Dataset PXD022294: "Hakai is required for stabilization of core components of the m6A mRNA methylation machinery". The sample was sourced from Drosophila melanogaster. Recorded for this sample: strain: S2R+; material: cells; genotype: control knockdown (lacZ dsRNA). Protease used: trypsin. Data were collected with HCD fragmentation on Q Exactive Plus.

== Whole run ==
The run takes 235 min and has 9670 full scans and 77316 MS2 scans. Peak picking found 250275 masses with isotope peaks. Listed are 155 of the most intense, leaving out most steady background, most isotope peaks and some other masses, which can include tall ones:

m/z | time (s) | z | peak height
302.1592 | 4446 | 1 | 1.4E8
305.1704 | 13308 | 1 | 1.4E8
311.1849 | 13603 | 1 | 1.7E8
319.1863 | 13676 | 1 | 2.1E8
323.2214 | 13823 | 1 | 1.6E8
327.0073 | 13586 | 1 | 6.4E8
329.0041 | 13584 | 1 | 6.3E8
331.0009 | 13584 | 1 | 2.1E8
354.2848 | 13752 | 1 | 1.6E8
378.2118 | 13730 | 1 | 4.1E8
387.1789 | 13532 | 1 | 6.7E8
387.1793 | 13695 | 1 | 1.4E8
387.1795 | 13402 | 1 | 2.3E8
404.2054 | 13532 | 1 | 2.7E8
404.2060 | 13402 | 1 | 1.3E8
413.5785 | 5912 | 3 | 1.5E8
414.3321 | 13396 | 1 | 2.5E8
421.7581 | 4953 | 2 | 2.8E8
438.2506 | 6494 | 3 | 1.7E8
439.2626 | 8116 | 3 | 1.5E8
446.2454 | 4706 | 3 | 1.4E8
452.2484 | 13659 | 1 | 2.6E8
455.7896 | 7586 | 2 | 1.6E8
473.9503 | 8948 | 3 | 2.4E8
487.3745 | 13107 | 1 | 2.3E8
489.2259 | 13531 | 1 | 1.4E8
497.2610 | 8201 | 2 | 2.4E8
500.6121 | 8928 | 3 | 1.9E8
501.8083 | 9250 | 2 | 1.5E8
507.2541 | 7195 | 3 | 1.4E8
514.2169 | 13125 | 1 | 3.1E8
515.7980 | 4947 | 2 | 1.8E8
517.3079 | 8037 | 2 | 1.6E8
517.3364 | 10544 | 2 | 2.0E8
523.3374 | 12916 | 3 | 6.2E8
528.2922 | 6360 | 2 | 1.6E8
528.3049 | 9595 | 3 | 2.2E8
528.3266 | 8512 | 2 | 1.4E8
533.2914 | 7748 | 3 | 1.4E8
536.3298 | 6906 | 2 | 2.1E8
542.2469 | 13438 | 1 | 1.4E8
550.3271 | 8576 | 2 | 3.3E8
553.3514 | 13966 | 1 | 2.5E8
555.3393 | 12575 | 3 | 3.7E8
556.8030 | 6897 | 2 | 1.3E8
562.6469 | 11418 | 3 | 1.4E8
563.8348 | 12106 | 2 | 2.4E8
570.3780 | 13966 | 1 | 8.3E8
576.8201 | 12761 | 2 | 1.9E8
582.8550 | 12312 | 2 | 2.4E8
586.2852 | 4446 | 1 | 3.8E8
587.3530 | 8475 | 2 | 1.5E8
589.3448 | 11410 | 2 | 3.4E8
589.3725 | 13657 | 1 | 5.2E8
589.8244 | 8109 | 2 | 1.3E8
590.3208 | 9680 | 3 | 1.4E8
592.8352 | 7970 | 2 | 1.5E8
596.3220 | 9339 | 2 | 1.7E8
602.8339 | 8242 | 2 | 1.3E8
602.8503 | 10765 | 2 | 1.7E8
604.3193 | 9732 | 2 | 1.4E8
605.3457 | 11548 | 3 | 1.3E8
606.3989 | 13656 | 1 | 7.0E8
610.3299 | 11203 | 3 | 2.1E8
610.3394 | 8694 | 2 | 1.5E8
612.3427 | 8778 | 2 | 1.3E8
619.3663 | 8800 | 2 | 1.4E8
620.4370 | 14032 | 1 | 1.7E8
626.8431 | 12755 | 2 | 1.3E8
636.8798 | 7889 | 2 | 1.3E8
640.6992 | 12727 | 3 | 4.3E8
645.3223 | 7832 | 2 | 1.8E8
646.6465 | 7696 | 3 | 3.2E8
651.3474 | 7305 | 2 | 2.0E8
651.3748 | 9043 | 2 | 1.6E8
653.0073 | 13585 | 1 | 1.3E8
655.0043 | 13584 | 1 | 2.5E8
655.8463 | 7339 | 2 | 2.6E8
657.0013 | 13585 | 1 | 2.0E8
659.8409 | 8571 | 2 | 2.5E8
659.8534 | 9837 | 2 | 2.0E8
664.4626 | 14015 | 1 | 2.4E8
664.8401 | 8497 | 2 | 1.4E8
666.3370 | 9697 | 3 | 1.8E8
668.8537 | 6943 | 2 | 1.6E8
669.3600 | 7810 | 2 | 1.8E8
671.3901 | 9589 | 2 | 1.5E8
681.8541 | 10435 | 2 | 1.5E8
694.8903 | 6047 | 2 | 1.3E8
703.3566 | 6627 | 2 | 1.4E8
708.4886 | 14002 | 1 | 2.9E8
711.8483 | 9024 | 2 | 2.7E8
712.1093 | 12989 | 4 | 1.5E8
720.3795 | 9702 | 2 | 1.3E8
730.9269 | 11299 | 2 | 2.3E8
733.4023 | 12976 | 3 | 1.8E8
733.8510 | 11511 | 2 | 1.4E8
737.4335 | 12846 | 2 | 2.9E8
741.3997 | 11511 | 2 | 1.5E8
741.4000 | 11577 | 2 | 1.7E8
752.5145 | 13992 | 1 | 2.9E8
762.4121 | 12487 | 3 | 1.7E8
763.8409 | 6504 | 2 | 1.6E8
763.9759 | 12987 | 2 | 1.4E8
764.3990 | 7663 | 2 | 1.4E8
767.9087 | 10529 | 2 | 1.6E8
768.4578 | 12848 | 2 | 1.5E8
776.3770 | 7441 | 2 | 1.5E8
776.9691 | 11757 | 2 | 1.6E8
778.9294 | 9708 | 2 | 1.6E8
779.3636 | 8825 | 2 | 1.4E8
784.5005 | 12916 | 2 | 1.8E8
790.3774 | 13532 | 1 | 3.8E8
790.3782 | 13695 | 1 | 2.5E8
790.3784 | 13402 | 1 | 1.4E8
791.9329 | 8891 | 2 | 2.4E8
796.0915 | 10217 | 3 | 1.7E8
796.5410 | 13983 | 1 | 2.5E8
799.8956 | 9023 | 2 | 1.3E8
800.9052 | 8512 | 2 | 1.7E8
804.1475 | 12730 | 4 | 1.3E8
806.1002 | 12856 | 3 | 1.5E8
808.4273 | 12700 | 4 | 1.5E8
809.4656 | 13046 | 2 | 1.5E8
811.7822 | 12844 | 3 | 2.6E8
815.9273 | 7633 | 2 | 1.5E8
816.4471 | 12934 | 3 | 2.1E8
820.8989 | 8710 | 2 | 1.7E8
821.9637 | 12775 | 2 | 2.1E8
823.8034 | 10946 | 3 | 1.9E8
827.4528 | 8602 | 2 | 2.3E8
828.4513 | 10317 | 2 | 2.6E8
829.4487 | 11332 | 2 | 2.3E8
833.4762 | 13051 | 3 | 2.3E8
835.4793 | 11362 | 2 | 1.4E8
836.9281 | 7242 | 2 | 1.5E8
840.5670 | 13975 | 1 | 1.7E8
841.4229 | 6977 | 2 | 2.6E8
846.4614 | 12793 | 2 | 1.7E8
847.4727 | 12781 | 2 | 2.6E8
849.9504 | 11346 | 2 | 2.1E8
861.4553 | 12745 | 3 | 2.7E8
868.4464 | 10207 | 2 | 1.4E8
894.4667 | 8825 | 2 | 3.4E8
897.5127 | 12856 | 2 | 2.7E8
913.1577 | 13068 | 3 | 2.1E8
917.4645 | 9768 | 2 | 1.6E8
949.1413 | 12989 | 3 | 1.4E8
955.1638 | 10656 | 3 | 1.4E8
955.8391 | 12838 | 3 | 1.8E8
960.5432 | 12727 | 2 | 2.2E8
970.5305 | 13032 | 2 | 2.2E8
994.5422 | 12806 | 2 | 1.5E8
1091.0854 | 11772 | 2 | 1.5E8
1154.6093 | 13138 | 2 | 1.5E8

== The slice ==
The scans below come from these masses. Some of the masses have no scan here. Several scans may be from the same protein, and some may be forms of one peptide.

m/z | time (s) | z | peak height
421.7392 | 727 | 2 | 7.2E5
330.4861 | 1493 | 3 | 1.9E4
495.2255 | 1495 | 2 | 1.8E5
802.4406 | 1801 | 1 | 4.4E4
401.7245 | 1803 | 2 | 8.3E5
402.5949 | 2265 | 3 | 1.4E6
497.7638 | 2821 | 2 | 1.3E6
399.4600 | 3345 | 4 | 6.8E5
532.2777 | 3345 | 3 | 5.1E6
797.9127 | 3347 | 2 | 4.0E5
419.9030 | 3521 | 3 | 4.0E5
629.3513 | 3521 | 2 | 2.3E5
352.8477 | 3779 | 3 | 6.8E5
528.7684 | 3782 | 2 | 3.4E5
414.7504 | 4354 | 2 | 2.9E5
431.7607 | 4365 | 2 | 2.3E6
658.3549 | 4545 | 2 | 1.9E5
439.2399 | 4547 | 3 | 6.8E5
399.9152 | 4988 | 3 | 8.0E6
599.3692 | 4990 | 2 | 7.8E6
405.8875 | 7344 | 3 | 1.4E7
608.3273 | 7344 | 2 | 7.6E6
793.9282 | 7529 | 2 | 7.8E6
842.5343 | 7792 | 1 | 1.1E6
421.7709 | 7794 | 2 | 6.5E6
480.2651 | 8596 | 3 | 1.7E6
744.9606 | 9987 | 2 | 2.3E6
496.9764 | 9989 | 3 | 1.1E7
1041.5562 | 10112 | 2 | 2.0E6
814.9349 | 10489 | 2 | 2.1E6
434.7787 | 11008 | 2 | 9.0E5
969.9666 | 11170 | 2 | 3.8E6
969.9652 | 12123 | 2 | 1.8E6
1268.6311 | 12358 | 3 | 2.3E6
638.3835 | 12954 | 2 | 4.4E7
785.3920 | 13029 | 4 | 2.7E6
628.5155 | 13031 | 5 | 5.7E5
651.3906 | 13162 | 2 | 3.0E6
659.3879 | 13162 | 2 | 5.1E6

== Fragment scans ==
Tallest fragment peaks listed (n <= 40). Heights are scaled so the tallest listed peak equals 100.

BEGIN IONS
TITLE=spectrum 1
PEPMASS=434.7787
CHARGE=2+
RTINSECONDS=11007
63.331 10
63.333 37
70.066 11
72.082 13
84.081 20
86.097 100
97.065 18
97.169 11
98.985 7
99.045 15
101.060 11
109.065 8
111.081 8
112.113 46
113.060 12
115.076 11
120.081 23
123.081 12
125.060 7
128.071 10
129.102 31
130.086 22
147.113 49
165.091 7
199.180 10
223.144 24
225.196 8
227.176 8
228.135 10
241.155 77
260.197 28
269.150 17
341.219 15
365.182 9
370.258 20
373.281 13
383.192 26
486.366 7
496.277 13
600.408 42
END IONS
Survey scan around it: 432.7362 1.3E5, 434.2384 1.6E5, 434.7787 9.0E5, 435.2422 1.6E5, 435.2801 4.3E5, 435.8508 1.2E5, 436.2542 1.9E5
Best match: (+26.02)-ELNLLLK, 85%
From: Myb-binding protein 1A (Mybbp1A, Q9W5E4)
Ions assigned: [(86.10, "immonium L/I"), (241.16, "a2"), (147.11, "y1"), (600.41, "y5"), (129.10, "y1-H2O"), (260.20, "y2"), (383.19, "b3"), (130.09, "y1-NH3"), (84.08, "immonium K-NH3"), (269.15, "b2"), (341.22, "int. LNL"), (373.28, "y3"), (496.28, "b4"), (199.18, "int. LL-CO"), (128.07, "a1"), (228.14, "int. LN"), (365.18, "b3-H2O"), (227.18, "int. LL"), (486.37, "y4")]

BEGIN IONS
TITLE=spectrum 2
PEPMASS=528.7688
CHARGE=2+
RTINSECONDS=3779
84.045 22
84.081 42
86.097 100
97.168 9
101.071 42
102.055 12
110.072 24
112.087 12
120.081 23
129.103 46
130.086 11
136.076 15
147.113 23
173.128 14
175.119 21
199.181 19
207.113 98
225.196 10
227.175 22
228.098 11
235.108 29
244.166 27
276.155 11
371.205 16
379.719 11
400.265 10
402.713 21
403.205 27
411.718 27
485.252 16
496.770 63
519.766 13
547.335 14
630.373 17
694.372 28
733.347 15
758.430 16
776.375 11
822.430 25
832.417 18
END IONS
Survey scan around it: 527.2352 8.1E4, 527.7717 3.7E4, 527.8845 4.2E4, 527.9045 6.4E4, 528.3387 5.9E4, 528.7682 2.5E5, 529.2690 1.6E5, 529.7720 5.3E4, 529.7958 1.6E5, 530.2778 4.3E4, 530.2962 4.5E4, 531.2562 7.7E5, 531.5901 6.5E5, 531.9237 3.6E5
Best match: SFQM(+15.99)FRPK, 99%
From: Myb-binding protein 1A (Mybbp1A, Q9W5E4)
Ions assigned: [(207.11, "a2"), (496.77, "prec-CH4SO^2"), (129.10, "y1-H2O"), (101.07, "immonium Q"), (84.08, "immonium K-NH3"), (235.11, "b2"), (694.37, "y5"), (403.21, "y6-NH3^2"), (244.17, "y2"), (411.72, "y6^2"), (822.43, "y6"), (147.11, "y1"), (120.08, "immonium F"), (84.05, "immonium Q-NH3"), (630.37, "y5-CH4SO"), (485.25, "y7^2"), (758.43, "y6-CH4SO"), (547.34, "y4"), (519.77, "prec-H2O^2"), (112.09, "immonium R-NH3"), (130.09, "y1-NH3"), (379.72, "y6-CH4SO^2"), (400.27, "y3")]

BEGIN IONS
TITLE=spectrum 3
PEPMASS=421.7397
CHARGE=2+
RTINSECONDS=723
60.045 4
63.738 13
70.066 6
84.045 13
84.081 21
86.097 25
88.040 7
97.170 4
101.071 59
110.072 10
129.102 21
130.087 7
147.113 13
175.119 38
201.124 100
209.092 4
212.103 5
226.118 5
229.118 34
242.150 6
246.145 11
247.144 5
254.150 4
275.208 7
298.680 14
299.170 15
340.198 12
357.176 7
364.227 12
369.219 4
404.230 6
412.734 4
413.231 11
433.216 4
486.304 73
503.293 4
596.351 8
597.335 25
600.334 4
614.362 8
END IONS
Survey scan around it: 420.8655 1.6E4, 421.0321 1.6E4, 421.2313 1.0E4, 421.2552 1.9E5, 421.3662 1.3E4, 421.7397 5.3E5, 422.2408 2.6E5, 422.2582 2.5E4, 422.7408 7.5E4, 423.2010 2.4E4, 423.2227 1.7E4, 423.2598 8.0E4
Best match: DLQPNKK, 90%
From: Myb-binding protein 1A (Mybbp1A, Q9W5E4)
Ions assigned: [(201.12, "a2"), (486.30, "y4"), (101.07, "immonium Q"), (229.12, "b2"), (597.34, "y5-NH3"), (86.10, "immonium L/I"), (129.10, "y1-H2O"), (84.08, "immonium K-NH3"), (299.17, "y5-NH3^2"), (147.11, "y1"), (84.05, "immonium Q-NH3"), (364.23, "y6^2"), (340.20, "int. PNK"), (413.23, "prec-NH3^2"), (614.36, "y5"), (275.21, "y2"), (88.04, "a1"), (357.18, "b3"), (130.09, "y1-NH3"), (242.15, "int. LQ"), (70.07, "immonium P"), (226.12, "int. QP"), (212.10, "int. PN"), (412.73, "prec-H2O^2")]

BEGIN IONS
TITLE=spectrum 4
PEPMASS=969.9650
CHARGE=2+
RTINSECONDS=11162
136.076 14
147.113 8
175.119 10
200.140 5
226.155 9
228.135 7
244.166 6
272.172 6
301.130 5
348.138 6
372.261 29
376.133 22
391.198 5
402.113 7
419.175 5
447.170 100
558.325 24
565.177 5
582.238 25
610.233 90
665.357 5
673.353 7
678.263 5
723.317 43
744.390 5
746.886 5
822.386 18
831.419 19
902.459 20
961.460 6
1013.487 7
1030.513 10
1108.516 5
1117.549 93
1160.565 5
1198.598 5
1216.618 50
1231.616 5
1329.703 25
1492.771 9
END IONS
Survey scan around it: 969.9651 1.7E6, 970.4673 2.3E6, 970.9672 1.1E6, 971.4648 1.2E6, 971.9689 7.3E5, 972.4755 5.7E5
Best match: C(+125.05)FAYLVSQASADGEPKK, 98%
From: Myb-binding protein 1A (Mybbp1A, Q9W5E4)
Ions assigned: [(447.17, "b3"), (1117.55, "y11"), (610.23, "b4"), (1216.62, "y12"), (723.32, "b5"), (372.26, "y3"), (582.24, "a4"), (1329.70, "y13"), (558.33, "y5"), (376.13, "b2"), (902.46, "y9"), (831.42, "y8"), (822.39, "b6"), (136.08, "immonium Y"), (1030.51, "y10"), (226.16, "int. PK"), (1492.77, "y14"), (147.11, "y1"), (673.35, "y6"), (1013.49, "y10-NH3"), (348.14, "a2"), (961.46, "prec-NH3^2"), (746.89, "y14^2"), (419.18, "a3"), (1198.60, "y12-H2O"), (1108.52, "b9"), (744.39, "y7"), (665.36, "y13^2")]

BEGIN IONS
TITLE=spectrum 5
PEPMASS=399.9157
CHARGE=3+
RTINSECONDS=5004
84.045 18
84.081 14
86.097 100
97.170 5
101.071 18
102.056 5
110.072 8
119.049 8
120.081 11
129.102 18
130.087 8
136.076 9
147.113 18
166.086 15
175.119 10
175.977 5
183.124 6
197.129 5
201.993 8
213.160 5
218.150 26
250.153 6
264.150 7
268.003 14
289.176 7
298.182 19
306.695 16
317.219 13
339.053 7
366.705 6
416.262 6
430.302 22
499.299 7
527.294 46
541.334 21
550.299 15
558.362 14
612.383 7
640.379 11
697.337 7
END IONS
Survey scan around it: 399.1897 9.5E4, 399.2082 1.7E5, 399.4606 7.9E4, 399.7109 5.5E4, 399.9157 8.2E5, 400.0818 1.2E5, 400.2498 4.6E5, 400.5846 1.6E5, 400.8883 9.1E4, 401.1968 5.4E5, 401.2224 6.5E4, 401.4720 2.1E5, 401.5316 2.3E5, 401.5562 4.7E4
Best match: LREQIQLVAK, 99%
From: Myb-binding protein 1A (Mybbp1A, Q9W5E4)
Ions assigned: [(86.10, "immonium L/I"), (527.29, "b4"), (218.15, "y2"), (430.30, "y4"), (541.33, "y5-NH3"), (84.05, "immonium E-H2O"), (101.07, "immonium Q"), (147.11, "y1"), (129.10, "y1-H2O"), (558.36, "y5"), (84.08, "immonium K-NH3"), (317.22, "y3"), (640.38, "b5"), (130.09, "y1-NH3"), (264.15, "b4^2"), (499.30, "a4"), (612.38, "a5"), (102.06, "immonium E"), (213.16, "int. LV")]

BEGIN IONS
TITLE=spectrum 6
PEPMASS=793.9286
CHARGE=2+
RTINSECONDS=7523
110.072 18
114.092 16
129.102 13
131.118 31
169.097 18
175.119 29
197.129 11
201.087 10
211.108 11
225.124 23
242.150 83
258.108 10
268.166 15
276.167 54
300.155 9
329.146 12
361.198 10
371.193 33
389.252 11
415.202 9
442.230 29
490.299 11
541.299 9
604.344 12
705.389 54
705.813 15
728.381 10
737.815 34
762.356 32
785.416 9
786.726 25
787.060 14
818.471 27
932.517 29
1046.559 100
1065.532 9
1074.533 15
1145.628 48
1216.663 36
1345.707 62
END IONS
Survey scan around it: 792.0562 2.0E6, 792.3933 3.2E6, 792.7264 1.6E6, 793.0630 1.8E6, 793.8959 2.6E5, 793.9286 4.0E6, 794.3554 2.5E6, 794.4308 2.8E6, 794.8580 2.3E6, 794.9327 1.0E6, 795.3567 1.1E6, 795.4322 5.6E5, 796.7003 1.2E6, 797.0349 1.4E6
Best match: LQEAVNNITNTLTR, 99%
From: Hormone-sensitive lipase, isoform A (Hsl, Q7JR83)
Ions assigned: [(1046.56, "y9"), (242.15, "b2"), (1345.71, "y12"), (705.39, "y6"), (276.17, "y2"), (1145.63, "y10"), (1216.66, "y11"), (371.19, "b3"), (175.12, "y1"), (932.52, "y8"), (442.23, "b4"), (818.47, "y7"), (225.12, "b2-NH3"), (329.15, "int. QEA"), (604.34, "y5"), (389.25, "y3"), (490.30, "y4"), (728.38, "y13-H2O^2"), (201.09, "int. EA"), (258.11, "int. QE"), (300.16, "int. EAV"), (785.42, "prec-NH3^2"), (541.30, "b5")]

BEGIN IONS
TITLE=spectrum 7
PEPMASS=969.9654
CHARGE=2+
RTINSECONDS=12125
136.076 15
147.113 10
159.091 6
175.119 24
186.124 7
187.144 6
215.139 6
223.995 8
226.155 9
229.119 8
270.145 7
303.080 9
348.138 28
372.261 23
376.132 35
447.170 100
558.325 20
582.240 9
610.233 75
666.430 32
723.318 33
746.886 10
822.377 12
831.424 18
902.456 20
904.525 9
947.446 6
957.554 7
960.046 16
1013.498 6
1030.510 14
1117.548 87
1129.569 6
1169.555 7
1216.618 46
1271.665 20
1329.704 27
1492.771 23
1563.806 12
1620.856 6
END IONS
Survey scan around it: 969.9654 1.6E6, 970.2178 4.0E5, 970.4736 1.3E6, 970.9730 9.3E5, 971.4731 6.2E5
Same precursor as scan 4, but 16 min later. Recurring here: that scan's y8, y9, y10, y11, y12, y13, y14 and y14^2.
Best match: C(+125.05)FAYLVSQASADGEPKK, 99%
From: Myb-binding protein 1A (Mybbp1A, Q9W5E4)
Ions assigned: [(447.17, "b3"), (1117.55, "y11"), (610.23, "b4"), (1216.62, "y12"), (376.13, "b2"), (723.32, "b5"), (348.14, "a2"), (1329.70, "y13"), (372.26, "y3"), (1492.77, "y14"), (558.33, "y5"), (902.46, "y9"), (831.42, "y8"), (136.08, "immonium Y"), (1030.51, "y10"), (1563.81, "y15"), (147.11, "y1"), (746.89, "y14^2"), (226.16, "int. PK"), (582.24, "a4"), (1013.50, "y10-NH3")]

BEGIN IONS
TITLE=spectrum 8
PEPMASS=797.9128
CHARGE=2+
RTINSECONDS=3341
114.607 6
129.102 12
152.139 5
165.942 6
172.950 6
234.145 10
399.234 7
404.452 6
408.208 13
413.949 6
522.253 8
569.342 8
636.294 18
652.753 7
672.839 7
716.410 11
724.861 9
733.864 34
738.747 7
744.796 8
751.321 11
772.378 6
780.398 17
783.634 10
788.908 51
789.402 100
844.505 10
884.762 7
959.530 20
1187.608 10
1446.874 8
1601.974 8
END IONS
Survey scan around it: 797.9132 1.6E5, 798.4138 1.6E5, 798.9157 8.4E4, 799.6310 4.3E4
Best match: RLEVAFKDNNSSSK, 99%
From: Myb-binding protein 1A (Mybbp1A, Q9W5E4)
Ions assigned: [(789.40, "prec-NH3^2"), (788.91, "prec-H2O^2"), (959.53, "b8"), (636.29, "y6"), (408.21, "y4"), (129.10, "y1-H2O"), (716.41, "b6"), (751.32, "y7"), (234.15, "y2"), (1187.61, "b10"), (844.51, "b7"), (724.86, "b13^2"), (522.25, "y5"), (569.34, "b5"), (399.23, "b3")]

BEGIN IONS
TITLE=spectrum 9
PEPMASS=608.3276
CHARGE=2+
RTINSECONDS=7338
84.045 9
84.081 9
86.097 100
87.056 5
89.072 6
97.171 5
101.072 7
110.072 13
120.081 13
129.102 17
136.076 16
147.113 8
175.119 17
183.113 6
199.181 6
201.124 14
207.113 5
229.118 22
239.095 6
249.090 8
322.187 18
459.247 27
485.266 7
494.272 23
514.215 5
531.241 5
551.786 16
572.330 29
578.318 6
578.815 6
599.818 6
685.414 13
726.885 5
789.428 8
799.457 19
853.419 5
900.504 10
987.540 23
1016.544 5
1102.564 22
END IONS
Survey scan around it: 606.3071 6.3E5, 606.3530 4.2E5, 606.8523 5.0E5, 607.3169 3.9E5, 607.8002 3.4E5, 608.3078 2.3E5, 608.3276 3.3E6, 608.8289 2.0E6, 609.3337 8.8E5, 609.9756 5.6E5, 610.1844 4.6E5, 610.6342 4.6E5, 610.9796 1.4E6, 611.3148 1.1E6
Best match: IDSTNLLHFR, 99%
From: Myb-binding protein 1A (Mybbp1A, Q9W5E4)
Ions assigned: [(86.10, "immonium L/I"), (572.33, "y4"), (459.25, "y3"), (494.27, "y8^2"), (987.54, "y8"), (1102.56, "y9"), (229.12, "b2"), (799.46, "y6"), (322.19, "y2"), (175.12, "y1"), (551.79, "y9^2"), (201.12, "a2"), (110.07, "immonium H"), (120.08, "immonium F"), (685.41, "y5"), (900.50, "y7"), (485.27, "y8-H2O^2"), (599.82, "prec-NH3^2"), (531.24, "b5"), (87.06, "immonium N"), (514.22, "b5-NH3")]

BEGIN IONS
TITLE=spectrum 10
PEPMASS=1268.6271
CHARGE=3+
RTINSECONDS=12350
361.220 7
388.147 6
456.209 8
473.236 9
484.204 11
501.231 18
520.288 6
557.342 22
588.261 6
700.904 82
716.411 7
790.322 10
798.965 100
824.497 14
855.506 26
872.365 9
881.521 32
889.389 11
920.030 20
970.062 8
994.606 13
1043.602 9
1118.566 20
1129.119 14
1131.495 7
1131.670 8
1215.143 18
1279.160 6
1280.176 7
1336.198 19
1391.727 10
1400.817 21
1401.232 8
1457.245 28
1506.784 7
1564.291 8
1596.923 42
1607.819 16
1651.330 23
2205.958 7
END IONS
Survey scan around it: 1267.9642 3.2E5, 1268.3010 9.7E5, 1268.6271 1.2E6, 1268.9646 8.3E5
Best match: ASDNLSSDVNQNQGDGDFVEIPVPTAHLGPGLPVSVR as its M+2 isotope, 99%
From: Hormone-sensitive lipase, isoform A (Hsl, Q7JR83)
Ions assigned: [(798.97, "y16^2"), (700.90, "y14^2"), (1596.92, "y16"), (881.52, "y9"), (1457.25, "y28^2"), (855.51, "y17^2"), (1651.33, "y32^2"), (557.34, "y5"), (1400.82, "y14"), (920.03, "y18^2"), (1336.20, "y26^2"), (1215.14, "y24^2"), (501.23, "b5"), (1607.82, "y31^2"), (1129.12, "y22^2"), (824.50, "y8"), (994.61, "y10"), (484.20, "b5-NH3"), (889.39, "b9"), (790.32, "b8"), (1391.73, "y27-NH3^2"), (872.37, "b9-NH3"), (473.24, "a5"), (1564.29, "y30^2"), (1131.67, "y11"), (2205.96, "b21"), (1131.50, "b11"), (1506.78, "y29^2"), (361.22, "y3"), (388.15, "b4"), (520.29, "int. PTAHL"), (588.26, "b6")]

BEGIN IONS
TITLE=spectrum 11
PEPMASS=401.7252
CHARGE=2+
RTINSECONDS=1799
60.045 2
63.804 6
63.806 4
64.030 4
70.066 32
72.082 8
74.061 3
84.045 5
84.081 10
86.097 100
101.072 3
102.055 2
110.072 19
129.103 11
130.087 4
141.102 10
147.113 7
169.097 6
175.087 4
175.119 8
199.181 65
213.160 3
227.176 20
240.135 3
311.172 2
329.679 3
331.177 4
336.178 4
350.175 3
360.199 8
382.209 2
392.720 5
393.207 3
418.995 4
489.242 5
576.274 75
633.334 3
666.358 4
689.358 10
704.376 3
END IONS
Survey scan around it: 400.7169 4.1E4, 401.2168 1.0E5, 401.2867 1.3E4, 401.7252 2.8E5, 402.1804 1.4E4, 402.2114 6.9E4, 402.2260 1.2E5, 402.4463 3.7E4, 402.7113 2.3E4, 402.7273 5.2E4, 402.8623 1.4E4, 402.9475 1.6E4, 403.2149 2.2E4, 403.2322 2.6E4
Best match: LLSEQGR, 98%
From: Myb-binding protein 1A (Mybbp1A, Q9W5E4)
Ions assigned: [(86.10, "immonium L/I"), (576.27, "y5"), (199.18, "a2"), (227.18, "b2"), (689.36, "y6"), (360.20, "y3"), (175.12, "y1"), (489.24, "y4"), (392.72, "prec-H2O^2"), (84.05, "immonium E-H2O"), (336.18, "y6-H2O^2"), (101.07, "immonium Q"), (60.05, "immonium S"), (102.06, "immonium E")]

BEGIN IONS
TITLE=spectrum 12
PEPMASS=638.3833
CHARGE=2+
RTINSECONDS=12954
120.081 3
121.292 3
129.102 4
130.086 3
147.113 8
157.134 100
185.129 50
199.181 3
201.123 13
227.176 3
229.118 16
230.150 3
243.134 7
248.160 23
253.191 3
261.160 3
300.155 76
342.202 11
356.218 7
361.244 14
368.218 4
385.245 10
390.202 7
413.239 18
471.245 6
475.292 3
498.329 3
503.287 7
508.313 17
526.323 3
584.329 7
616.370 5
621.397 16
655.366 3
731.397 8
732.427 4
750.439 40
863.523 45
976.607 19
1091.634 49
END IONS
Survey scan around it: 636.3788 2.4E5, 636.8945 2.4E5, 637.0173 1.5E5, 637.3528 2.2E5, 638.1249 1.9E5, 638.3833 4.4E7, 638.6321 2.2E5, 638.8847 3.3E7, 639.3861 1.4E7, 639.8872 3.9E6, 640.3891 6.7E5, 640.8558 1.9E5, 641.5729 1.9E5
Best match: ALDLLELFITK, 99%
From: Myb-binding protein 1A (Mybbp1A, Q9W5E4)
Ions assigned: [(157.13, "a2"), (300.16, "b3"), (185.13, "b2"), (1091.63, "y9"), (863.52, "y7"), (750.44, "y6"), (248.16, "y2"), (976.61, "y8"), (413.24, "b4"), (508.31, "y4"), (621.40, "y5"), (229.12, "int. LD"), (361.24, "y3"), (201.12, "int. LD-CO"), (342.20, "int. LDL"), (385.25, "a4"), (147.11, "y1"), (390.20, "int. ELF"), (243.13, "int. LE"), (503.29, "int. LELF"), (356.22, "int. LLE"), (471.25, "int. DLLE"), (129.10, "y1-H2O"), (732.43, "y6-H2O"), (261.16, "int. LF"), (475.29, "int. LFIT"), (199.18, "int. LL-CO"), (130.09, "y1-NH3"), (230.15, "y2-H2O"), (655.37, "b6"), (227.18, "int. LL"), (526.32, "b5"), (120.08, "immonium F"), (498.33, "a5")]

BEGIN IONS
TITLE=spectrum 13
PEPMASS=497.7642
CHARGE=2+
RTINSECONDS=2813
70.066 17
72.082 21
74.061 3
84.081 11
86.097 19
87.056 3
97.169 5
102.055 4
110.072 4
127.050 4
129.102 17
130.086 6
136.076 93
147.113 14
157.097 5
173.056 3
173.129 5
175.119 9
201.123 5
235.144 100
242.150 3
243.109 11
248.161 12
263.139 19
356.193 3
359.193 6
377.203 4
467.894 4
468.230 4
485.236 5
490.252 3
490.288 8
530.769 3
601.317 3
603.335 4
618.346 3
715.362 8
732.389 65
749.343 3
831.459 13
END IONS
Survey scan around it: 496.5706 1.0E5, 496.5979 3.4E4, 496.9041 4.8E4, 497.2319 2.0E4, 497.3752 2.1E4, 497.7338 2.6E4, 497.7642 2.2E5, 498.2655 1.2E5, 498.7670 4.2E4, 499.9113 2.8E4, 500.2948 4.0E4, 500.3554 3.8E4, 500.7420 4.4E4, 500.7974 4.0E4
Best match: YVNQLETK, 99%
From: Myb-binding protein 1A (Mybbp1A, Q9W5E4)
Ions assigned: [(235.14, "a2"), (136.08, "immonium Y"), (732.39, "y6"), (72.08, "immonium V"), (86.10, "immonium L/I"), (263.14, "b2"), (129.10, "y1-H2O"), (147.11, "y1"), (831.46, "y7"), (248.16, "y2"), (84.08, "immonium K-NH3"), (243.11, "int. NQ"), (490.29, "y4"), (715.36, "y6-NH3"), (359.19, "y3-H2O"), (130.09, "y1-NH3"), (485.24, "int. NQLE"), (377.20, "y3"), (102.06, "immonium E"), (618.35, "y5"), (356.19, "int. NQL"), (74.06, "immonium T"), (242.15, "int. QL"), (601.32, "y5-NH3"), (87.06, "immonium N")]

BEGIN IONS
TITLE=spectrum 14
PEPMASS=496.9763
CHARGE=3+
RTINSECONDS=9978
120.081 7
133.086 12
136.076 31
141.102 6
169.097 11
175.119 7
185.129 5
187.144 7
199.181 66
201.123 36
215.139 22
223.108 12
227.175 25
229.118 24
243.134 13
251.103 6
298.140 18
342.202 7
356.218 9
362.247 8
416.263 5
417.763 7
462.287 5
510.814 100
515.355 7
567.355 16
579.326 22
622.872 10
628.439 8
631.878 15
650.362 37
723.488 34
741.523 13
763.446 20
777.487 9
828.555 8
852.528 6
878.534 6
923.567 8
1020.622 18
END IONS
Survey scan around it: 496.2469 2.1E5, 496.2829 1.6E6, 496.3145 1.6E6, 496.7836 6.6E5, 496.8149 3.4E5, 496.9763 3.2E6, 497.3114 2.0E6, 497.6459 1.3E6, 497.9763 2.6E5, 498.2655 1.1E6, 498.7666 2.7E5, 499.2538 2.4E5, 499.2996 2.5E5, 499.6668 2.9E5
Best match: LIELPAEPLKLPR, 99%
From: Hormone-sensitive lipase, isoform A (Hsl, Q7JR83)
Ions assigned: [(510.81, "y9^2"), (199.18, "a2"), (723.49, "y6"), (227.18, "b2"), (215.14, "int. IE-CO"), (298.14, "int. PAE"), (1020.62, "y9"), (567.36, "y10^2"), (631.88, "y11^2"), (243.13, "int. IE"), (169.10, "int. PA"), (622.87, "y11-H2O^2"), (356.22, "b3"), (923.57, "y8"), (362.25, "y6^2"), (417.76, "y7-H2O^2"), (175.12, "y1"), (852.53, "y7"), (141.10, "int. PA-CO"), (462.29, "y8^2")]

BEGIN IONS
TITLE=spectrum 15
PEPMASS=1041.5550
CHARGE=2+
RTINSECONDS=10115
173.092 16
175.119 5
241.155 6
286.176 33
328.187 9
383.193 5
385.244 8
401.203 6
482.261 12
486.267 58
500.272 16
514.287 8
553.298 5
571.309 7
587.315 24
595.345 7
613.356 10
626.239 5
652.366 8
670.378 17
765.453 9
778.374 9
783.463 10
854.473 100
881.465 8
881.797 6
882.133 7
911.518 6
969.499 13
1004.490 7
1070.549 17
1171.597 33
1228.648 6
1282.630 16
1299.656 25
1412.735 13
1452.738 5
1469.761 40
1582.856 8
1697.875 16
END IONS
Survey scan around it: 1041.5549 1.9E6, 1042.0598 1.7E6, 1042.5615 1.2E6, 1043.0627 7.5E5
Best match: TALVDLGLQTTDPGLTPNGAK, 99%
From: ADAM metalloprotease (Meltrin, Q6QU65)
Ions assigned: [(854.47, "y9"), (486.27, "y5"), (1469.76, "y15"), (1171.60, "y12"), (286.18, "b3"), (1299.66, "y13"), (587.32, "y6"), (1070.55, "y11"), (670.38, "b7"), (500.27, "b5"), (173.09, "b2"), (1697.88, "y17"), (1282.63, "y13-NH3"), (1412.74, "y14"), (969.50, "y10"), (482.26, "b5-H2O"), (783.46, "b8"), (613.36, "b6"), (328.19, "int. LVD"), (765.45, "b8-H2O"), (652.37, "b7-H2O"), (1582.86, "y16"), (385.24, "b4"), (595.35, "b6-H2O"), (1228.65, "b12"), (911.52, "b9"), (1452.74, "y15-NH3"), (383.19, "int. DPGL")]

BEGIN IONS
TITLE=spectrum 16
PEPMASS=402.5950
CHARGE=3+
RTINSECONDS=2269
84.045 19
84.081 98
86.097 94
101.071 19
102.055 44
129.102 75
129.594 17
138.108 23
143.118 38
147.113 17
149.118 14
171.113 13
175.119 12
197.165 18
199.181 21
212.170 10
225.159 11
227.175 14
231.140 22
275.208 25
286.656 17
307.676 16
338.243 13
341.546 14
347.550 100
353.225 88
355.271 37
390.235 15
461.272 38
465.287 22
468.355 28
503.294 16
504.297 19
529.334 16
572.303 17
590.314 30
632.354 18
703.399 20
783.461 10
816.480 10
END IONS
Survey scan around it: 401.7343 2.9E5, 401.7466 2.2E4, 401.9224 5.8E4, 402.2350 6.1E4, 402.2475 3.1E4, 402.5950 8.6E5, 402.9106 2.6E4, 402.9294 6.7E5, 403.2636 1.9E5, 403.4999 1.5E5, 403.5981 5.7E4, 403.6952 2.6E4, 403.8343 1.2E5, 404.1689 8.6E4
Best match: none found

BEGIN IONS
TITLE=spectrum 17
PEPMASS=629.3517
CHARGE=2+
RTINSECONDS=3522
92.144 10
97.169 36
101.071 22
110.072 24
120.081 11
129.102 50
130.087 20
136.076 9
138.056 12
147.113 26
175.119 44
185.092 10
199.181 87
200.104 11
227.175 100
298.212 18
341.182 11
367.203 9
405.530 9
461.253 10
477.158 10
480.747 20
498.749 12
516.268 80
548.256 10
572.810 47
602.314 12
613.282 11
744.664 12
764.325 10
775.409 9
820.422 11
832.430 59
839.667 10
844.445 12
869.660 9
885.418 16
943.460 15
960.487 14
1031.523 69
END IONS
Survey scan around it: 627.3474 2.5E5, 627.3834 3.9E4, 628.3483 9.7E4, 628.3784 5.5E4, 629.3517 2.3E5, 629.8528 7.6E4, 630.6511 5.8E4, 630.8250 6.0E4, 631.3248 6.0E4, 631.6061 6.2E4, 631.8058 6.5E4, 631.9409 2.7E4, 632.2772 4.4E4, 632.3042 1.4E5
Best match: ILAQGGEKWQK, 99%
From: Myb-binding protein 1A (Mybbp1A, Q9W5E4)
Ions assigned: [(227.18, "b2"), (199.18, "a2"), (516.27, "y9^2"), (1031.52, "y9"), (832.43, "y7"), (129.10, "y1-H2O"), (572.81, "y10^2"), (147.11, "y1"), (101.07, "immonium Q"), (480.75, "y8^2"), (130.09, "y1-NH3"), (298.21, "b3"), (943.46, "y8-NH3"), (960.49, "y8"), (200.10, "int. AQ"), (461.25, "y3"), (775.41, "y6")]

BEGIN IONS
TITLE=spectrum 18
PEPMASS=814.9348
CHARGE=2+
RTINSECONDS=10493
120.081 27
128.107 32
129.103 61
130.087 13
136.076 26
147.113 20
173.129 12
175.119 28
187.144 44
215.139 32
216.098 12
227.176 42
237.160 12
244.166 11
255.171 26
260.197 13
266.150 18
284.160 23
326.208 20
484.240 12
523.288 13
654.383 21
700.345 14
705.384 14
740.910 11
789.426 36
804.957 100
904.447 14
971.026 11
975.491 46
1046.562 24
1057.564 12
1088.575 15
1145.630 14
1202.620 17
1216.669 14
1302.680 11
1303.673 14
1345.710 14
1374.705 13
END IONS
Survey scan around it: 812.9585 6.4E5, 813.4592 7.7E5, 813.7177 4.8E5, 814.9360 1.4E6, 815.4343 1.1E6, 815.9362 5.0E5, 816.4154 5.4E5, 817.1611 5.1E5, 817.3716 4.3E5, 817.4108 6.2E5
Best match: (+42.01)-LQEAVNNITNTLTR, 35%
From: Hormone-sensitive lipase, isoform A (Hsl, Q7JR83), if the peptide is right
Ions assigned: [(128.11, "a1"), (175.12, "y1"), (1046.56, "y9"), (284.16, "b2"), (266.15, "b2-H2O"), (1145.63, "y10"), (1345.71, "y12"), (705.38, "y6"), (1216.67, "y11"), (484.24, "b4")]

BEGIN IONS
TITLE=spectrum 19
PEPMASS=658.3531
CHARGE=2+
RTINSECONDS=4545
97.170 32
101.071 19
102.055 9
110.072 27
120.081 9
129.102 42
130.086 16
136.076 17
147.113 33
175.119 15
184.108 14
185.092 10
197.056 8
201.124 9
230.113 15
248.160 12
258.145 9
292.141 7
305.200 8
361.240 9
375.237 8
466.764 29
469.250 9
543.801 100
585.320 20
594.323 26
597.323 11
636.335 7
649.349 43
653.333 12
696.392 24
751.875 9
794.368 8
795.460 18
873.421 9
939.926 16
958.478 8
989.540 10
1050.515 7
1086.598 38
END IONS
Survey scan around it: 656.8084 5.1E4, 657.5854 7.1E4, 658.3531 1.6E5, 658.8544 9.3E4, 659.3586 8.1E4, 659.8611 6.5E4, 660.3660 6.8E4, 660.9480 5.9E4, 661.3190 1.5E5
Best match: GATPGHVVTTFTK, 99%
From: ADAM metalloprotease (Meltrin, Q6QU65)
Ions assigned: [(543.80, "y10^2"), (649.35, "prec-H2O^2"), (129.10, "y1-H2O"), (1086.60, "y10"), (147.11, "y1"), (466.76, "y8^2"), (110.07, "immonium H"), (594.32, "y11^2"), (696.39, "y6"), (585.32, "y11-H2O^2"), (101.07, "a2"), (795.46, "y7"), (130.09, "y1-NH3"), (230.11, "b3"), (248.16, "y2"), (597.32, "y5"), (989.54, "y9"), (120.08, "immonium F"), (201.12, "int. VT"), (292.14, "int. PGH")]

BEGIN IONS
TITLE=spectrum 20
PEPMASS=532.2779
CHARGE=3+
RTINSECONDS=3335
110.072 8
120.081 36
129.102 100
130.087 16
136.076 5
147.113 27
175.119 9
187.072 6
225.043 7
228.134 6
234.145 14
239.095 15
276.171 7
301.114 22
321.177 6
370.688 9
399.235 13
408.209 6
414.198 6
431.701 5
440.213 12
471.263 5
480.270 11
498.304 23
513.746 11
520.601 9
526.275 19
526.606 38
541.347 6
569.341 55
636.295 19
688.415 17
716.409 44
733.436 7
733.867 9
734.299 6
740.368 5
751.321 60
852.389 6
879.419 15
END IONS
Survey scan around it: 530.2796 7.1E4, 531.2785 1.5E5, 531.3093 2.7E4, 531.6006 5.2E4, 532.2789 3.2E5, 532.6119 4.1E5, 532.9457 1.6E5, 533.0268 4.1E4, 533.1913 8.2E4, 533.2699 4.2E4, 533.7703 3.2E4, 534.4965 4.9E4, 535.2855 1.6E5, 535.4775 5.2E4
The same neutral mass as scan 8, in a different charge state and at about the same time. Shared peaks include that scan's b3, b5, b6, y2, y4, y6 and y7.
Best match: RLEVAFKDNNSSSK, 99%
From: Myb-binding protein 1A (Mybbp1A, Q9W5E4)
Ions assigned: [(129.10, "y1-H2O"), (751.32, "y7"), (569.34, "b5"), (716.41, "b6"), (526.61, "prec-NH3^3"), (120.08, "immonium F"), (147.11, "y1"), (498.30, "b4"), (636.30, "y6"), (526.28, "prec-H2O^3"), (688.42, "a6"), (130.09, "y1-NH3"), (879.42, "y8"), (234.15, "y2"), (399.24, "b3"), (440.21, "y8^2"), (480.27, "b8^2"), (513.75, "y9^2"), (276.17, "b5-H2O^2"), (541.35, "a5"), (734.30, "y7-NH3"), (408.21, "y4"), (321.18, "y3"), (431.70, "y8-NH3^2"), (471.26, "b8-H2O^2")]

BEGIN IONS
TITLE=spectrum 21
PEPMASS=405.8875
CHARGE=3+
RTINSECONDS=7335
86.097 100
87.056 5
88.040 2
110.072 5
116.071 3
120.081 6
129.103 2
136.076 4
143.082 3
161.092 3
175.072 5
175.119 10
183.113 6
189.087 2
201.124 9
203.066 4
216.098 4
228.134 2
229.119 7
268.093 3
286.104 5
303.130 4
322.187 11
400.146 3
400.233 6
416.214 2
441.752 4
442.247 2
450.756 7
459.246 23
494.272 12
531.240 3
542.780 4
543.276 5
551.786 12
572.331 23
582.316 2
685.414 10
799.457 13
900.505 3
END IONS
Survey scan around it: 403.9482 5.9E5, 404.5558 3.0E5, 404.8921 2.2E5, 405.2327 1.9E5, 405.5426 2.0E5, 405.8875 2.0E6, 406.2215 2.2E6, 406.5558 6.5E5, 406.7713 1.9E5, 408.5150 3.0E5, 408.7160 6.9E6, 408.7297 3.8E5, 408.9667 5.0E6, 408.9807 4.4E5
The same neutral mass as scan 9, in a different charge state and at about the same time. The peaks in common include scan 9's y2, y3, y4, y5, y6, y7, y8^2 and y9^2.
Best match: IDSTNLLHFR, 99%
From: Myb-binding protein 1A (Mybbp1A, Q9W5E4)
Ions assigned: [(86.10, "immonium L/I"), (459.25, "y3"), (572.33, "y4"), (799.46, "y6"), (551.79, "y9^2"), (494.27, "y8^2"), (322.19, "y2"), (685.41, "y5"), (175.12, "y1"), (201.12, "a2"), (450.76, "y7^2"), (229.12, "b2"), (400.23, "y6^2"), (120.08, "immonium F"), (110.07, "immonium H"), (543.28, "y9-NH3^2"), (87.06, "immonium N"), (175.07, "int. DS-CO"), (542.78, "y9-H2O^2"), (441.75, "y7-H2O^2"), (203.07, "int. DS"), (216.10, "int. TN"), (303.13, "int. STN"), (531.24, "b5"), (900.51, "y7"), (161.09, "int. ST-CO"), (416.21, "int. STNL"), (189.09, "int. ST"), (88.04, "immonium D"), (442.25, "y7-NH3^2"), (228.13, "int. NL")]

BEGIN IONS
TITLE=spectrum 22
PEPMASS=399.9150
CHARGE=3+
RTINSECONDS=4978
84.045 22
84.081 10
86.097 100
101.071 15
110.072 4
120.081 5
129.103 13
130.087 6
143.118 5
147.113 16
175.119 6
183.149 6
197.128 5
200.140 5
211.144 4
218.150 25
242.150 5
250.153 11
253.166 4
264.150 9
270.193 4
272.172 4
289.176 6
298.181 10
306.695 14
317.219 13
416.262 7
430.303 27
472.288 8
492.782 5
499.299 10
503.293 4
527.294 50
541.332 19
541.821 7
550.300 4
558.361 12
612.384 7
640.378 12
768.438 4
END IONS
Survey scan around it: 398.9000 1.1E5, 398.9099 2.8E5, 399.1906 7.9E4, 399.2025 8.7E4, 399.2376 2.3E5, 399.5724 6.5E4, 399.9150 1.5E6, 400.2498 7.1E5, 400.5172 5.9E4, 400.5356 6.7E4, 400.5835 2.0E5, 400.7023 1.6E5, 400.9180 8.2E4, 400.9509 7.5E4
Same precursor as scan 5 and at about the same time. The peaks in common include scan 5's b4, b4^2, b5, y1, y2, y3, y4 and y5.
Best match: LREQIQLVAK, 99%
From: Myb-binding protein 1A (Mybbp1A, Q9W5E4)
Ions assigned: [(86.10, "immonium L/I"), (527.29, "b4"), (430.30, "y4"), (218.15, "y2"), (84.05, "immonium E-H2O"), (541.33, "y5-NH3"), (147.11, "y1"), (101.07, "immonium Q"), (317.22, "y3"), (129.10, "y1-H2O"), (558.36, "y5"), (640.38, "b5"), (499.30, "a4"), (84.08, "immonium K-NH3"), (264.15, "b4^2"), (612.38, "a5"), (130.09, "y1-NH3"), (200.14, "y2-H2O"), (242.15, "int. QI"), (253.17, "b2-NH3"), (768.44, "b6"), (270.19, "b2")]

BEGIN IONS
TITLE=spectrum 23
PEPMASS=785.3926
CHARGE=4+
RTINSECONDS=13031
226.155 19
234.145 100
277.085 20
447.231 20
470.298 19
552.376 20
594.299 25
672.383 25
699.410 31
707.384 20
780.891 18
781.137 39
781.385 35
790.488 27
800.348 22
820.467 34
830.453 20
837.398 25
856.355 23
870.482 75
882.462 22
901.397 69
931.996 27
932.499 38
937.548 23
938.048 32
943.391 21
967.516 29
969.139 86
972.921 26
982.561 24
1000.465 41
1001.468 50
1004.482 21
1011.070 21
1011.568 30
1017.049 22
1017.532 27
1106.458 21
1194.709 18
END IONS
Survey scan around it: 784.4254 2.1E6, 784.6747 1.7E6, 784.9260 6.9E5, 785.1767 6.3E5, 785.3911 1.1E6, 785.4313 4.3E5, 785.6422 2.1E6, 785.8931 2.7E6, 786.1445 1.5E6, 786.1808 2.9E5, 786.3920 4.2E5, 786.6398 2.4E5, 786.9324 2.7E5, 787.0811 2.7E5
Best match: KPTQSVILDVLHC(+125.05)VFQVYSHC(+125.05)AADSK, 90%
From: Myb-binding protein 1A (Mybbp1A, Q9W5E4)
Ions assigned: [(234.15, "y2"), (969.14, "b24^3"), (781.14, "prec-NH3^4"), (781.39, "prec-NH3^4 M+1"), (967.52, "b16^2"), (972.92, "y15^2"), (982.56, "b9"), (856.36, "y7"), (1017.05, "b17^2"), (1106.46, "y9"), (943.39, "y8"), (226.16, "b2"), (780.89, "prec-H2O^4"), (1194.71, "b11")]

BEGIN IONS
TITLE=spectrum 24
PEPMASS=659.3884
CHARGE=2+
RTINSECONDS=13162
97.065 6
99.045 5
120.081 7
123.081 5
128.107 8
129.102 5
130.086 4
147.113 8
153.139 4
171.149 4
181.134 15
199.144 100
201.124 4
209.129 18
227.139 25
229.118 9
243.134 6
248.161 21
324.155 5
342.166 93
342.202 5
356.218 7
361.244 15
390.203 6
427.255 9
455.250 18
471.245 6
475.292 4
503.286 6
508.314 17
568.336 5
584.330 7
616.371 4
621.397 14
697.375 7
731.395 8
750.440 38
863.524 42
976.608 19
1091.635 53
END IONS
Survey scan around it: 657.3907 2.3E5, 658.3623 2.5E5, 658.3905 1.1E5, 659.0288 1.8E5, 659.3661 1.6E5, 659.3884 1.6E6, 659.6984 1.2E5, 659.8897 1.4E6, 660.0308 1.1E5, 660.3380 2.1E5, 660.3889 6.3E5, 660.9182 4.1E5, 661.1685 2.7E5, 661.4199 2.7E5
Compared with scan 12, the neutral mass is about 42.01 Da heavier. Recurring here: scan 12's y2, y3, y4, y5, y6, y7, y8 and y9. Shifted by that mass: scan 12's b2 to 227.14, b3 to 342.17, b4 to 455.25, b5 to 568.34, b6 to 697.38.
Best match: (+42.01)-ALDLLELFITK, 75%
From: Myb-binding protein 1A (Mybbp1A, Q9W5E4), if the peptide is right
Ions assigned: [(199.14, "a2"), (342.17, "b3"), (1091.64, "y9"), (863.52, "y7"), (750.44, "y6"), (227.14, "b2"), (248.16, "y2"), (976.61, "y8"), (455.25, "b4"), (209.13, "b2-H2O"), (508.31, "y4"), (361.24, "y3"), (621.40, "y5"), (427.26, "a4"), (229.12, "int. LD"), (147.11, "y1"), (356.22, "int. LLE"), (120.08, "immonium F"), (697.38, "b6"), (390.20, "int. ELF"), (503.29, "int. LELF"), (243.13, "int. LE"), (471.25, "int. DLLE"), (568.34, "b5"), (342.20, "int. LDL"), (129.10, "y1-H2O"), (324.16, "b3-H2O"), (201.12, "int. LD-CO"), (475.29, "int. LFIT"), (130.09, "y1-NH3")]

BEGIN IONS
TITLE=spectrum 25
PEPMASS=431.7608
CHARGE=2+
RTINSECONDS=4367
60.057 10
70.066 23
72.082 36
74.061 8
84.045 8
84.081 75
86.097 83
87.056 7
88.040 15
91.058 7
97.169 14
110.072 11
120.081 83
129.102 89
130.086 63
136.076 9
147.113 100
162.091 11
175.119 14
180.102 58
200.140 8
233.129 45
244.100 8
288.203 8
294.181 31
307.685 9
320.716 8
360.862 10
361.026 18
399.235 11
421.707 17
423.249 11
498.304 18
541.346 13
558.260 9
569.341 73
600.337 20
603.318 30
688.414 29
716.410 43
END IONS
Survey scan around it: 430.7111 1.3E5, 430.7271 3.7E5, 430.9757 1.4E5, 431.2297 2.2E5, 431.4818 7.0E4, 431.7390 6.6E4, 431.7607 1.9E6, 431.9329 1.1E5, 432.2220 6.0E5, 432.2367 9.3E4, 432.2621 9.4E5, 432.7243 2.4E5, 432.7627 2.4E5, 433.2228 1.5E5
Compared with scan 8, this peptide measures about 732.30 Da lighter. The peaks in common include scan 8's b3, b5 and b6.
Best match: RLEVAFK, 85%
From: Myb-binding protein 1A (Mybbp1A, Q9W5E4)
Ions assigned: [(147.11, "y1"), (129.10, "y1-H2O"), (86.10, "immonium L/I"), (120.08, "immonium F"), (84.08, "immonium K-NH3"), (569.34, "b5"), (130.09, "y1-NH3"), (716.41, "b6"), (72.08, "immonium V"), (294.18, "y2"), (688.41, "a6"), (498.30, "b4"), (541.35, "a5"), (423.25, "prec-NH3^2"), (399.24, "b3"), (84.05, "immonium E-H2O")]

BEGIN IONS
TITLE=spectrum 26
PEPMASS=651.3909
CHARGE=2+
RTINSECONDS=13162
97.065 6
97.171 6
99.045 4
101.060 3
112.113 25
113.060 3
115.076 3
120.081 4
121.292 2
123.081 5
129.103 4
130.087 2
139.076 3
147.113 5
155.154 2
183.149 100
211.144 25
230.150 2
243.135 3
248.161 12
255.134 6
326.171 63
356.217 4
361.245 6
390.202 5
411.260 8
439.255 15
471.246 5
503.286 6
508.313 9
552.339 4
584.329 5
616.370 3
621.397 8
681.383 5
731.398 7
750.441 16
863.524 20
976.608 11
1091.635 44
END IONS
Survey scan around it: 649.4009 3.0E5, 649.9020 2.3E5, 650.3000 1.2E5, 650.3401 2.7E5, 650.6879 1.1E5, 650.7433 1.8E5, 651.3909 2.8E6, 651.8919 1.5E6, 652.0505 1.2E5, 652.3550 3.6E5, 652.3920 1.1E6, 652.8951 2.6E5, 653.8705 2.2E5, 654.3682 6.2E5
Compared with scan 12, this peptide measures about 26.02 Da heavier. Shared peaks include that scan's y2, y3, y4, y5, y6, y7, y8 and y9. Moved by the same mass: scan 12's b2 to 211.14, b3 to 326.17, b4 to 439.26, b5 to 552.34, b6 to 681.38.
Best match: (+26.02)-ALDLLELFITK, 85%
From: Myb-binding protein 1A (Mybbp1A, Q9W5E4)
Ions assigned: [(183.15, "a2"), (326.17, "b3"), (1091.64, "y9"), (211.14, "b2"), (863.52, "y7"), (750.44, "y6"), (439.26, "b4"), (248.16, "y2"), (976.61, "y8"), (508.31, "y4"), (621.40, "y5"), (411.26, "a4"), (361.25, "y3"), (503.29, "int. LELF"), (147.11, "y1"), (681.38, "b6"), (390.20, "int. ELF"), (471.25, "int. DLLE"), (120.08, "immonium F"), (552.34, "b5"), (356.22, "int. LLE"), (129.10, "y1-H2O"), (243.14, "int. LE"), (230.15, "y2-H2O"), (130.09, "y1-NH3")]

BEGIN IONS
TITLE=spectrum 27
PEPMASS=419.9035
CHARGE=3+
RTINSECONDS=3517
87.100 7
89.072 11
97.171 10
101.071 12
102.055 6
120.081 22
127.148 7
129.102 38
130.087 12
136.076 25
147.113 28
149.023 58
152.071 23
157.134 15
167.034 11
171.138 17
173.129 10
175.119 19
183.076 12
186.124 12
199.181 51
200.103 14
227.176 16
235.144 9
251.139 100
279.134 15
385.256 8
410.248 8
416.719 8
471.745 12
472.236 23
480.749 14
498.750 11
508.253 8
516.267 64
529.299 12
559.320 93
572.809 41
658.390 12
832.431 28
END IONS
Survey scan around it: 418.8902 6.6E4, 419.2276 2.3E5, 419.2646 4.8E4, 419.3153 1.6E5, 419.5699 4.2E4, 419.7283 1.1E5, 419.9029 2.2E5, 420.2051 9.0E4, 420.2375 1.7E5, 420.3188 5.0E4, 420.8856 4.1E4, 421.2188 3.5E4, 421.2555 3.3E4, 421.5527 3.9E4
Same neutral mass as scan 17, at another charge and at about the same time. Recurring here: scan 17's b2, y1, y7, y8^2, y9^2 and y10^2.
Best match: ILAQGGEKWQK, 99%
From: Myb-binding protein 1A (Mybbp1A, Q9W5E4)
Ions assigned: [(516.27, "y9^2"), (199.18, "a2"), (572.81, "y10^2"), (129.10, "y1-H2O"), (832.43, "y7"), (147.11, "y1"), (472.24, "y8-NH3^2"), (227.18, "b2"), (480.75, "y8^2"), (101.07, "immonium Q"), (130.09, "y1-NH3"), (471.75, "y8-H2O^2"), (416.72, "y7^2"), (102.06, "immonium E")]

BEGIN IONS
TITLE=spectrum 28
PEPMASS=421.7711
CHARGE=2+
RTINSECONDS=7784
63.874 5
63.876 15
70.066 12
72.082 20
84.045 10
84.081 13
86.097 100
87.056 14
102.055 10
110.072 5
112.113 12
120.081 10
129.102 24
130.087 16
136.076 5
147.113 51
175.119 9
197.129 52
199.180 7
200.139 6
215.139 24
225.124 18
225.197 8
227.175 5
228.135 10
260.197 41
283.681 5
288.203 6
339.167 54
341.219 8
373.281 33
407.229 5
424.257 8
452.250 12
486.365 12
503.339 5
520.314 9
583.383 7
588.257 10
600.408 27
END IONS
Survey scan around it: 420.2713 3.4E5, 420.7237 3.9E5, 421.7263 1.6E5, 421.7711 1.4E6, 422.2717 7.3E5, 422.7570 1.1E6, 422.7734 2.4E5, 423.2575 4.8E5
Compared with scan 1, this peptide measures about 26.02 Da lighter. Shared peaks include that scan's y1, y2, y3, y4 and y5.
Best match: ELNLLLK, 99%
From: Myb-binding protein 1A (Mybbp1A, Q9W5E4)
Ions assigned: [(86.10, "immonium L/I"), (339.17, "b3-H2O"), (147.11, "y1"), (260.20, "y2"), (373.28, "y3"), (600.41, "y5"), (129.10, "y1-H2O"), (215.14, "a2"), (225.12, "b2-H2O"), (130.09, "y1-NH3"), (87.06, "immonium N"), (84.08, "immonium K-NH3"), (486.37, "y4"), (452.25, "b4-H2O"), (228.14, "int. LN"), (84.05, "immonium E-H2O"), (102.06, "a1"), (341.22, "int. LNL"), (583.38, "y5-NH3"), (199.18, "int. LL-CO"), (200.14, "int. LN-CO"), (227.18, "int. LL")]

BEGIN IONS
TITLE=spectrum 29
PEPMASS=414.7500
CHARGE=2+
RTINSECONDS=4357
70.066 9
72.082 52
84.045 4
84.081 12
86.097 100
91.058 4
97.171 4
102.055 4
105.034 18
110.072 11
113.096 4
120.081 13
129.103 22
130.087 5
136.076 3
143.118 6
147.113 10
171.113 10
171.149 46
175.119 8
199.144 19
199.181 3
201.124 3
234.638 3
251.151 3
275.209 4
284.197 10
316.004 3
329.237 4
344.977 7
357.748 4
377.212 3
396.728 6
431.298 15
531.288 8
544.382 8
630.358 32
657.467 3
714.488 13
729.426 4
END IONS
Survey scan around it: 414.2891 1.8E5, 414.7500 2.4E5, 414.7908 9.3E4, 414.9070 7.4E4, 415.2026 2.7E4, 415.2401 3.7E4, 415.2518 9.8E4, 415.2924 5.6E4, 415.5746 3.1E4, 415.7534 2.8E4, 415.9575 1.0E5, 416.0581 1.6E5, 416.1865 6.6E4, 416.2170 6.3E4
Best match: VVVDLQR, 95%
From: ADAM metalloprotease (Meltrin, Q6QU65)
Ions assigned: [(86.10, "immonium L/I"), (72.08, "immonium V"), (171.15, "a2"), (630.36, "y5"), (199.14, "b2"), (531.29, "y4"), (175.12, "y1"), (84.05, "immonium Q-NH3"), (729.43, "y6")]
Probably mixed in: LGLIGVKK, charge 2, m/z 414.29; its peaks: y1 147.11, b2 171.11, y2 275.21, b3 284.20, y4 431.30, y5 544.38, y6 657.47, y7 714.49

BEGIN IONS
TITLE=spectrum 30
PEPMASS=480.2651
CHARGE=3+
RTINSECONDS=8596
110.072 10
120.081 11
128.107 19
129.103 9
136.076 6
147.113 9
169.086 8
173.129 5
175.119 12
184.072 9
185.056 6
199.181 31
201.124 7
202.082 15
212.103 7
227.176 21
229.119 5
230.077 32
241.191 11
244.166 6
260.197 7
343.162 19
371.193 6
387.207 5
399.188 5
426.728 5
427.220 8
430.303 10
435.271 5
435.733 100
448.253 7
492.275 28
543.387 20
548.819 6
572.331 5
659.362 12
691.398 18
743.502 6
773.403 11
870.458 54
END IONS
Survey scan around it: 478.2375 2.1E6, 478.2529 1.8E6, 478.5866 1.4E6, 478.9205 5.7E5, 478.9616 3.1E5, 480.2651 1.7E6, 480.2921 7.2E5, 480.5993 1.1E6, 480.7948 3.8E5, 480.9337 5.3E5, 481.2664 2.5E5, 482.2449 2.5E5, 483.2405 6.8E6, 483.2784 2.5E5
Best match: NDLLLPNSHFLR, 99%
From: ADAM metalloprotease (Meltrin, Q6QU65)
Ions assigned: [(435.73, "y7^2"), (870.46, "y7"), (230.08, "b2"), (199.18, "int. LL-CO"), (492.28, "y8^2"), (227.18, "int. LL"), (343.16, "b3"), (202.08, "a2"), (659.36, "y5"), (175.12, "y1"), (773.40, "y6"), (120.08, "immonium F"), (110.07, "immonium H"), (427.22, "y7-NH3^2"), (212.10, "int. PN"), (201.12, "int. DL-CO"), (548.82, "y9^2"), (572.33, "y4"), (426.73, "y7-H2O^2"), (229.12, "int. DL"), (435.27, "y3"), (387.21, "y6^2")]

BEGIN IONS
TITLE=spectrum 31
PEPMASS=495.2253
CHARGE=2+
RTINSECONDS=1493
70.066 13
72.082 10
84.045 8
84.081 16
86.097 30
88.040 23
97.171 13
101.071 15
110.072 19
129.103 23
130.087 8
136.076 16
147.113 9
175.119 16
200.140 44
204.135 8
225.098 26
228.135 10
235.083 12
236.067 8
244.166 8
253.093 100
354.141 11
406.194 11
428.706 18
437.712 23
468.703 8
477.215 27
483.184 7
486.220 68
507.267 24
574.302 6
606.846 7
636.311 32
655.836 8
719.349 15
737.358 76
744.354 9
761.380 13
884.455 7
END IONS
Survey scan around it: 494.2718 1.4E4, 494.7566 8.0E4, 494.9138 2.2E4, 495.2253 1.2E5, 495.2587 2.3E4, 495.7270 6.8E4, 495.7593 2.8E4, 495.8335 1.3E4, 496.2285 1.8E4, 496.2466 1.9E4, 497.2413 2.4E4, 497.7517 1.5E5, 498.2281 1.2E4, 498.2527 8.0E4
Best match: DHTEFGQR, 99%
From: Hormone-sensitive lipase, isoform A (Hsl, Q7JR83)
Ions assigned: [(253.09, "b2"), (737.36, "y6"), (486.22, "prec-H2O^2"), (636.31, "y5"), (225.10, "a2"), (507.27, "y4"), (437.71, "y7^2"), (88.04, "a1"), (110.07, "immonium H"), (428.71, "y7-H2O^2"), (175.12, "y1"), (719.35, "y6-H2O"), (101.07, "immonium Q"), (235.08, "b2-H2O"), (354.14, "b3"), (84.05, "immonium E-H2O"), (483.18, "b4")]

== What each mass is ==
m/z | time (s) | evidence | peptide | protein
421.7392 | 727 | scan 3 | DLQPNKK | Mybbp1A
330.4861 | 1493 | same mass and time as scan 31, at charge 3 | DHTEFGQR | Hsl
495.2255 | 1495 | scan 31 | DHTEFGQR | Hsl
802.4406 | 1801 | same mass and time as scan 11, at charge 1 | LLSEQGR | Mybbp1A
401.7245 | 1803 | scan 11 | LLSEQGR | Mybbp1A
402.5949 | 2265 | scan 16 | unknown | -
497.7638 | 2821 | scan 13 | YVNQLETK | Mybbp1A
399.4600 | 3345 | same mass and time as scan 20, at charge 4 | RLEVAFKDNNSSSK | Mybbp1A
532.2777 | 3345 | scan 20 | RLEVAFKDNNSSSK | Mybbp1A
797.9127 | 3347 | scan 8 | RLEVAFKDNNSSSK | Mybbp1A
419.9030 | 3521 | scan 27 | ILAQGGEKWQK | Mybbp1A
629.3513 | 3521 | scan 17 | ILAQGGEKWQK | Mybbp1A
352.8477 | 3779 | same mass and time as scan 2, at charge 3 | SFQM(+15.99)FRPK | Mybbp1A
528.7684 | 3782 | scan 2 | SFQM(+15.99)FRPK | Mybbp1A
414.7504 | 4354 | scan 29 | VVVDLQR | Meltrin
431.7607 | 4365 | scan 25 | RLEVAFK | Mybbp1A
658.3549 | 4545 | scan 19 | GATPGHVVTTFTK | Meltrin
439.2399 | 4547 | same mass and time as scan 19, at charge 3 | GATPGHVVTTFTK | Meltrin
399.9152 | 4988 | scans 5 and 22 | LREQIQLVAK | Mybbp1A
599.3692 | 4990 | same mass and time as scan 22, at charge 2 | LREQIQLVAK | Mybbp1A
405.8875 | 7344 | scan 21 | IDSTNLLHFR | Mybbp1A
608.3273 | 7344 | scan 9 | IDSTNLLHFR | Mybbp1A
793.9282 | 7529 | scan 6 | LQEAVNNITNTLTR | Hsl
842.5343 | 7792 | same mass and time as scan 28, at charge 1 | ELNLLLK | Mybbp1A
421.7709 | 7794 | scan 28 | ELNLLLK | Mybbp1A
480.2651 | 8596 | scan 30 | NDLLLPNSHFLR | Meltrin
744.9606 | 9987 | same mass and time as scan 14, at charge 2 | LIELPAEPLKLPR | Hsl
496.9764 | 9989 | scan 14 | LIELPAEPLKLPR | Hsl
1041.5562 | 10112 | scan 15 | TALVDLGLQTTDPGLTPNGAK | Meltrin
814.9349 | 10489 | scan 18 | (+42.01)-LQEAVNNITNTLTR (only a guess) | Hsl, if the peptide is right
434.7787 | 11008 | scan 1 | (+26.02)-ELNLLLK | Mybbp1A
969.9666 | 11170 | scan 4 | C(+125.05)FAYLVSQASADGEPKK | Mybbp1A
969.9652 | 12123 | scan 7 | C(+125.05)FAYLVSQASADGEPKK | Mybbp1A
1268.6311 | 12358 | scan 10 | ASDNLSSDVNQNQGDGDFVEIPVPTAHLGPGLPVSVR as its M+2 isotope | Hsl
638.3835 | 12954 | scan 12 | ALDLLELFITK | Mybbp1A
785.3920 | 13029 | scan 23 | KPTQSVILDVLHC(+125.05)VFQVYSHC(+125.05)AADSK | Mybbp1A
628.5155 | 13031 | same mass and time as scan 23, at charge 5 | KPTQSVILDVLHC(+125.05)VFQVYSHC(+125.05)AADSK | Mybbp1A
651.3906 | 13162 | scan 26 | (+26.02)-ALDLLELFITK | Mybbp1A
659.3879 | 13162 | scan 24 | (+42.01)-ALDLLELFITK (uncertain) | Mybbp1A, if the peptide is right

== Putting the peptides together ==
- Scans 1, 2, 3, 4, 5, 7, 8, 9, 11, 12, 13, 17, 20, 21, 22, 23, 25, 26, 27 and 28: 13 peptides of Myb-binding protein 1A (Mybbp1A, Q9W5E4). These scans cover residues 811-818, 834-843, 846-882, 954-970, 1036-1056, 1065-1072 and 1078-1112 of its 1133 residues. Scan 24 may belong here too.
- Scans 6, 10, 14 and 31: 4 peptides of Hormone-sensitive lipase, isoform A (Hsl, Q7JR83). These scans cover residues 68-75, 311-323, 329-365 and 714-727 of its 881 residues. Scan 18 may belong here too.
- Scans 15, 19, 29 and 30: 4 peptides of ADAM metalloprotease (Meltrin, Q6QU65). These scans cover residues 93-111, 118-130 and 666-686 of its 1407 residues.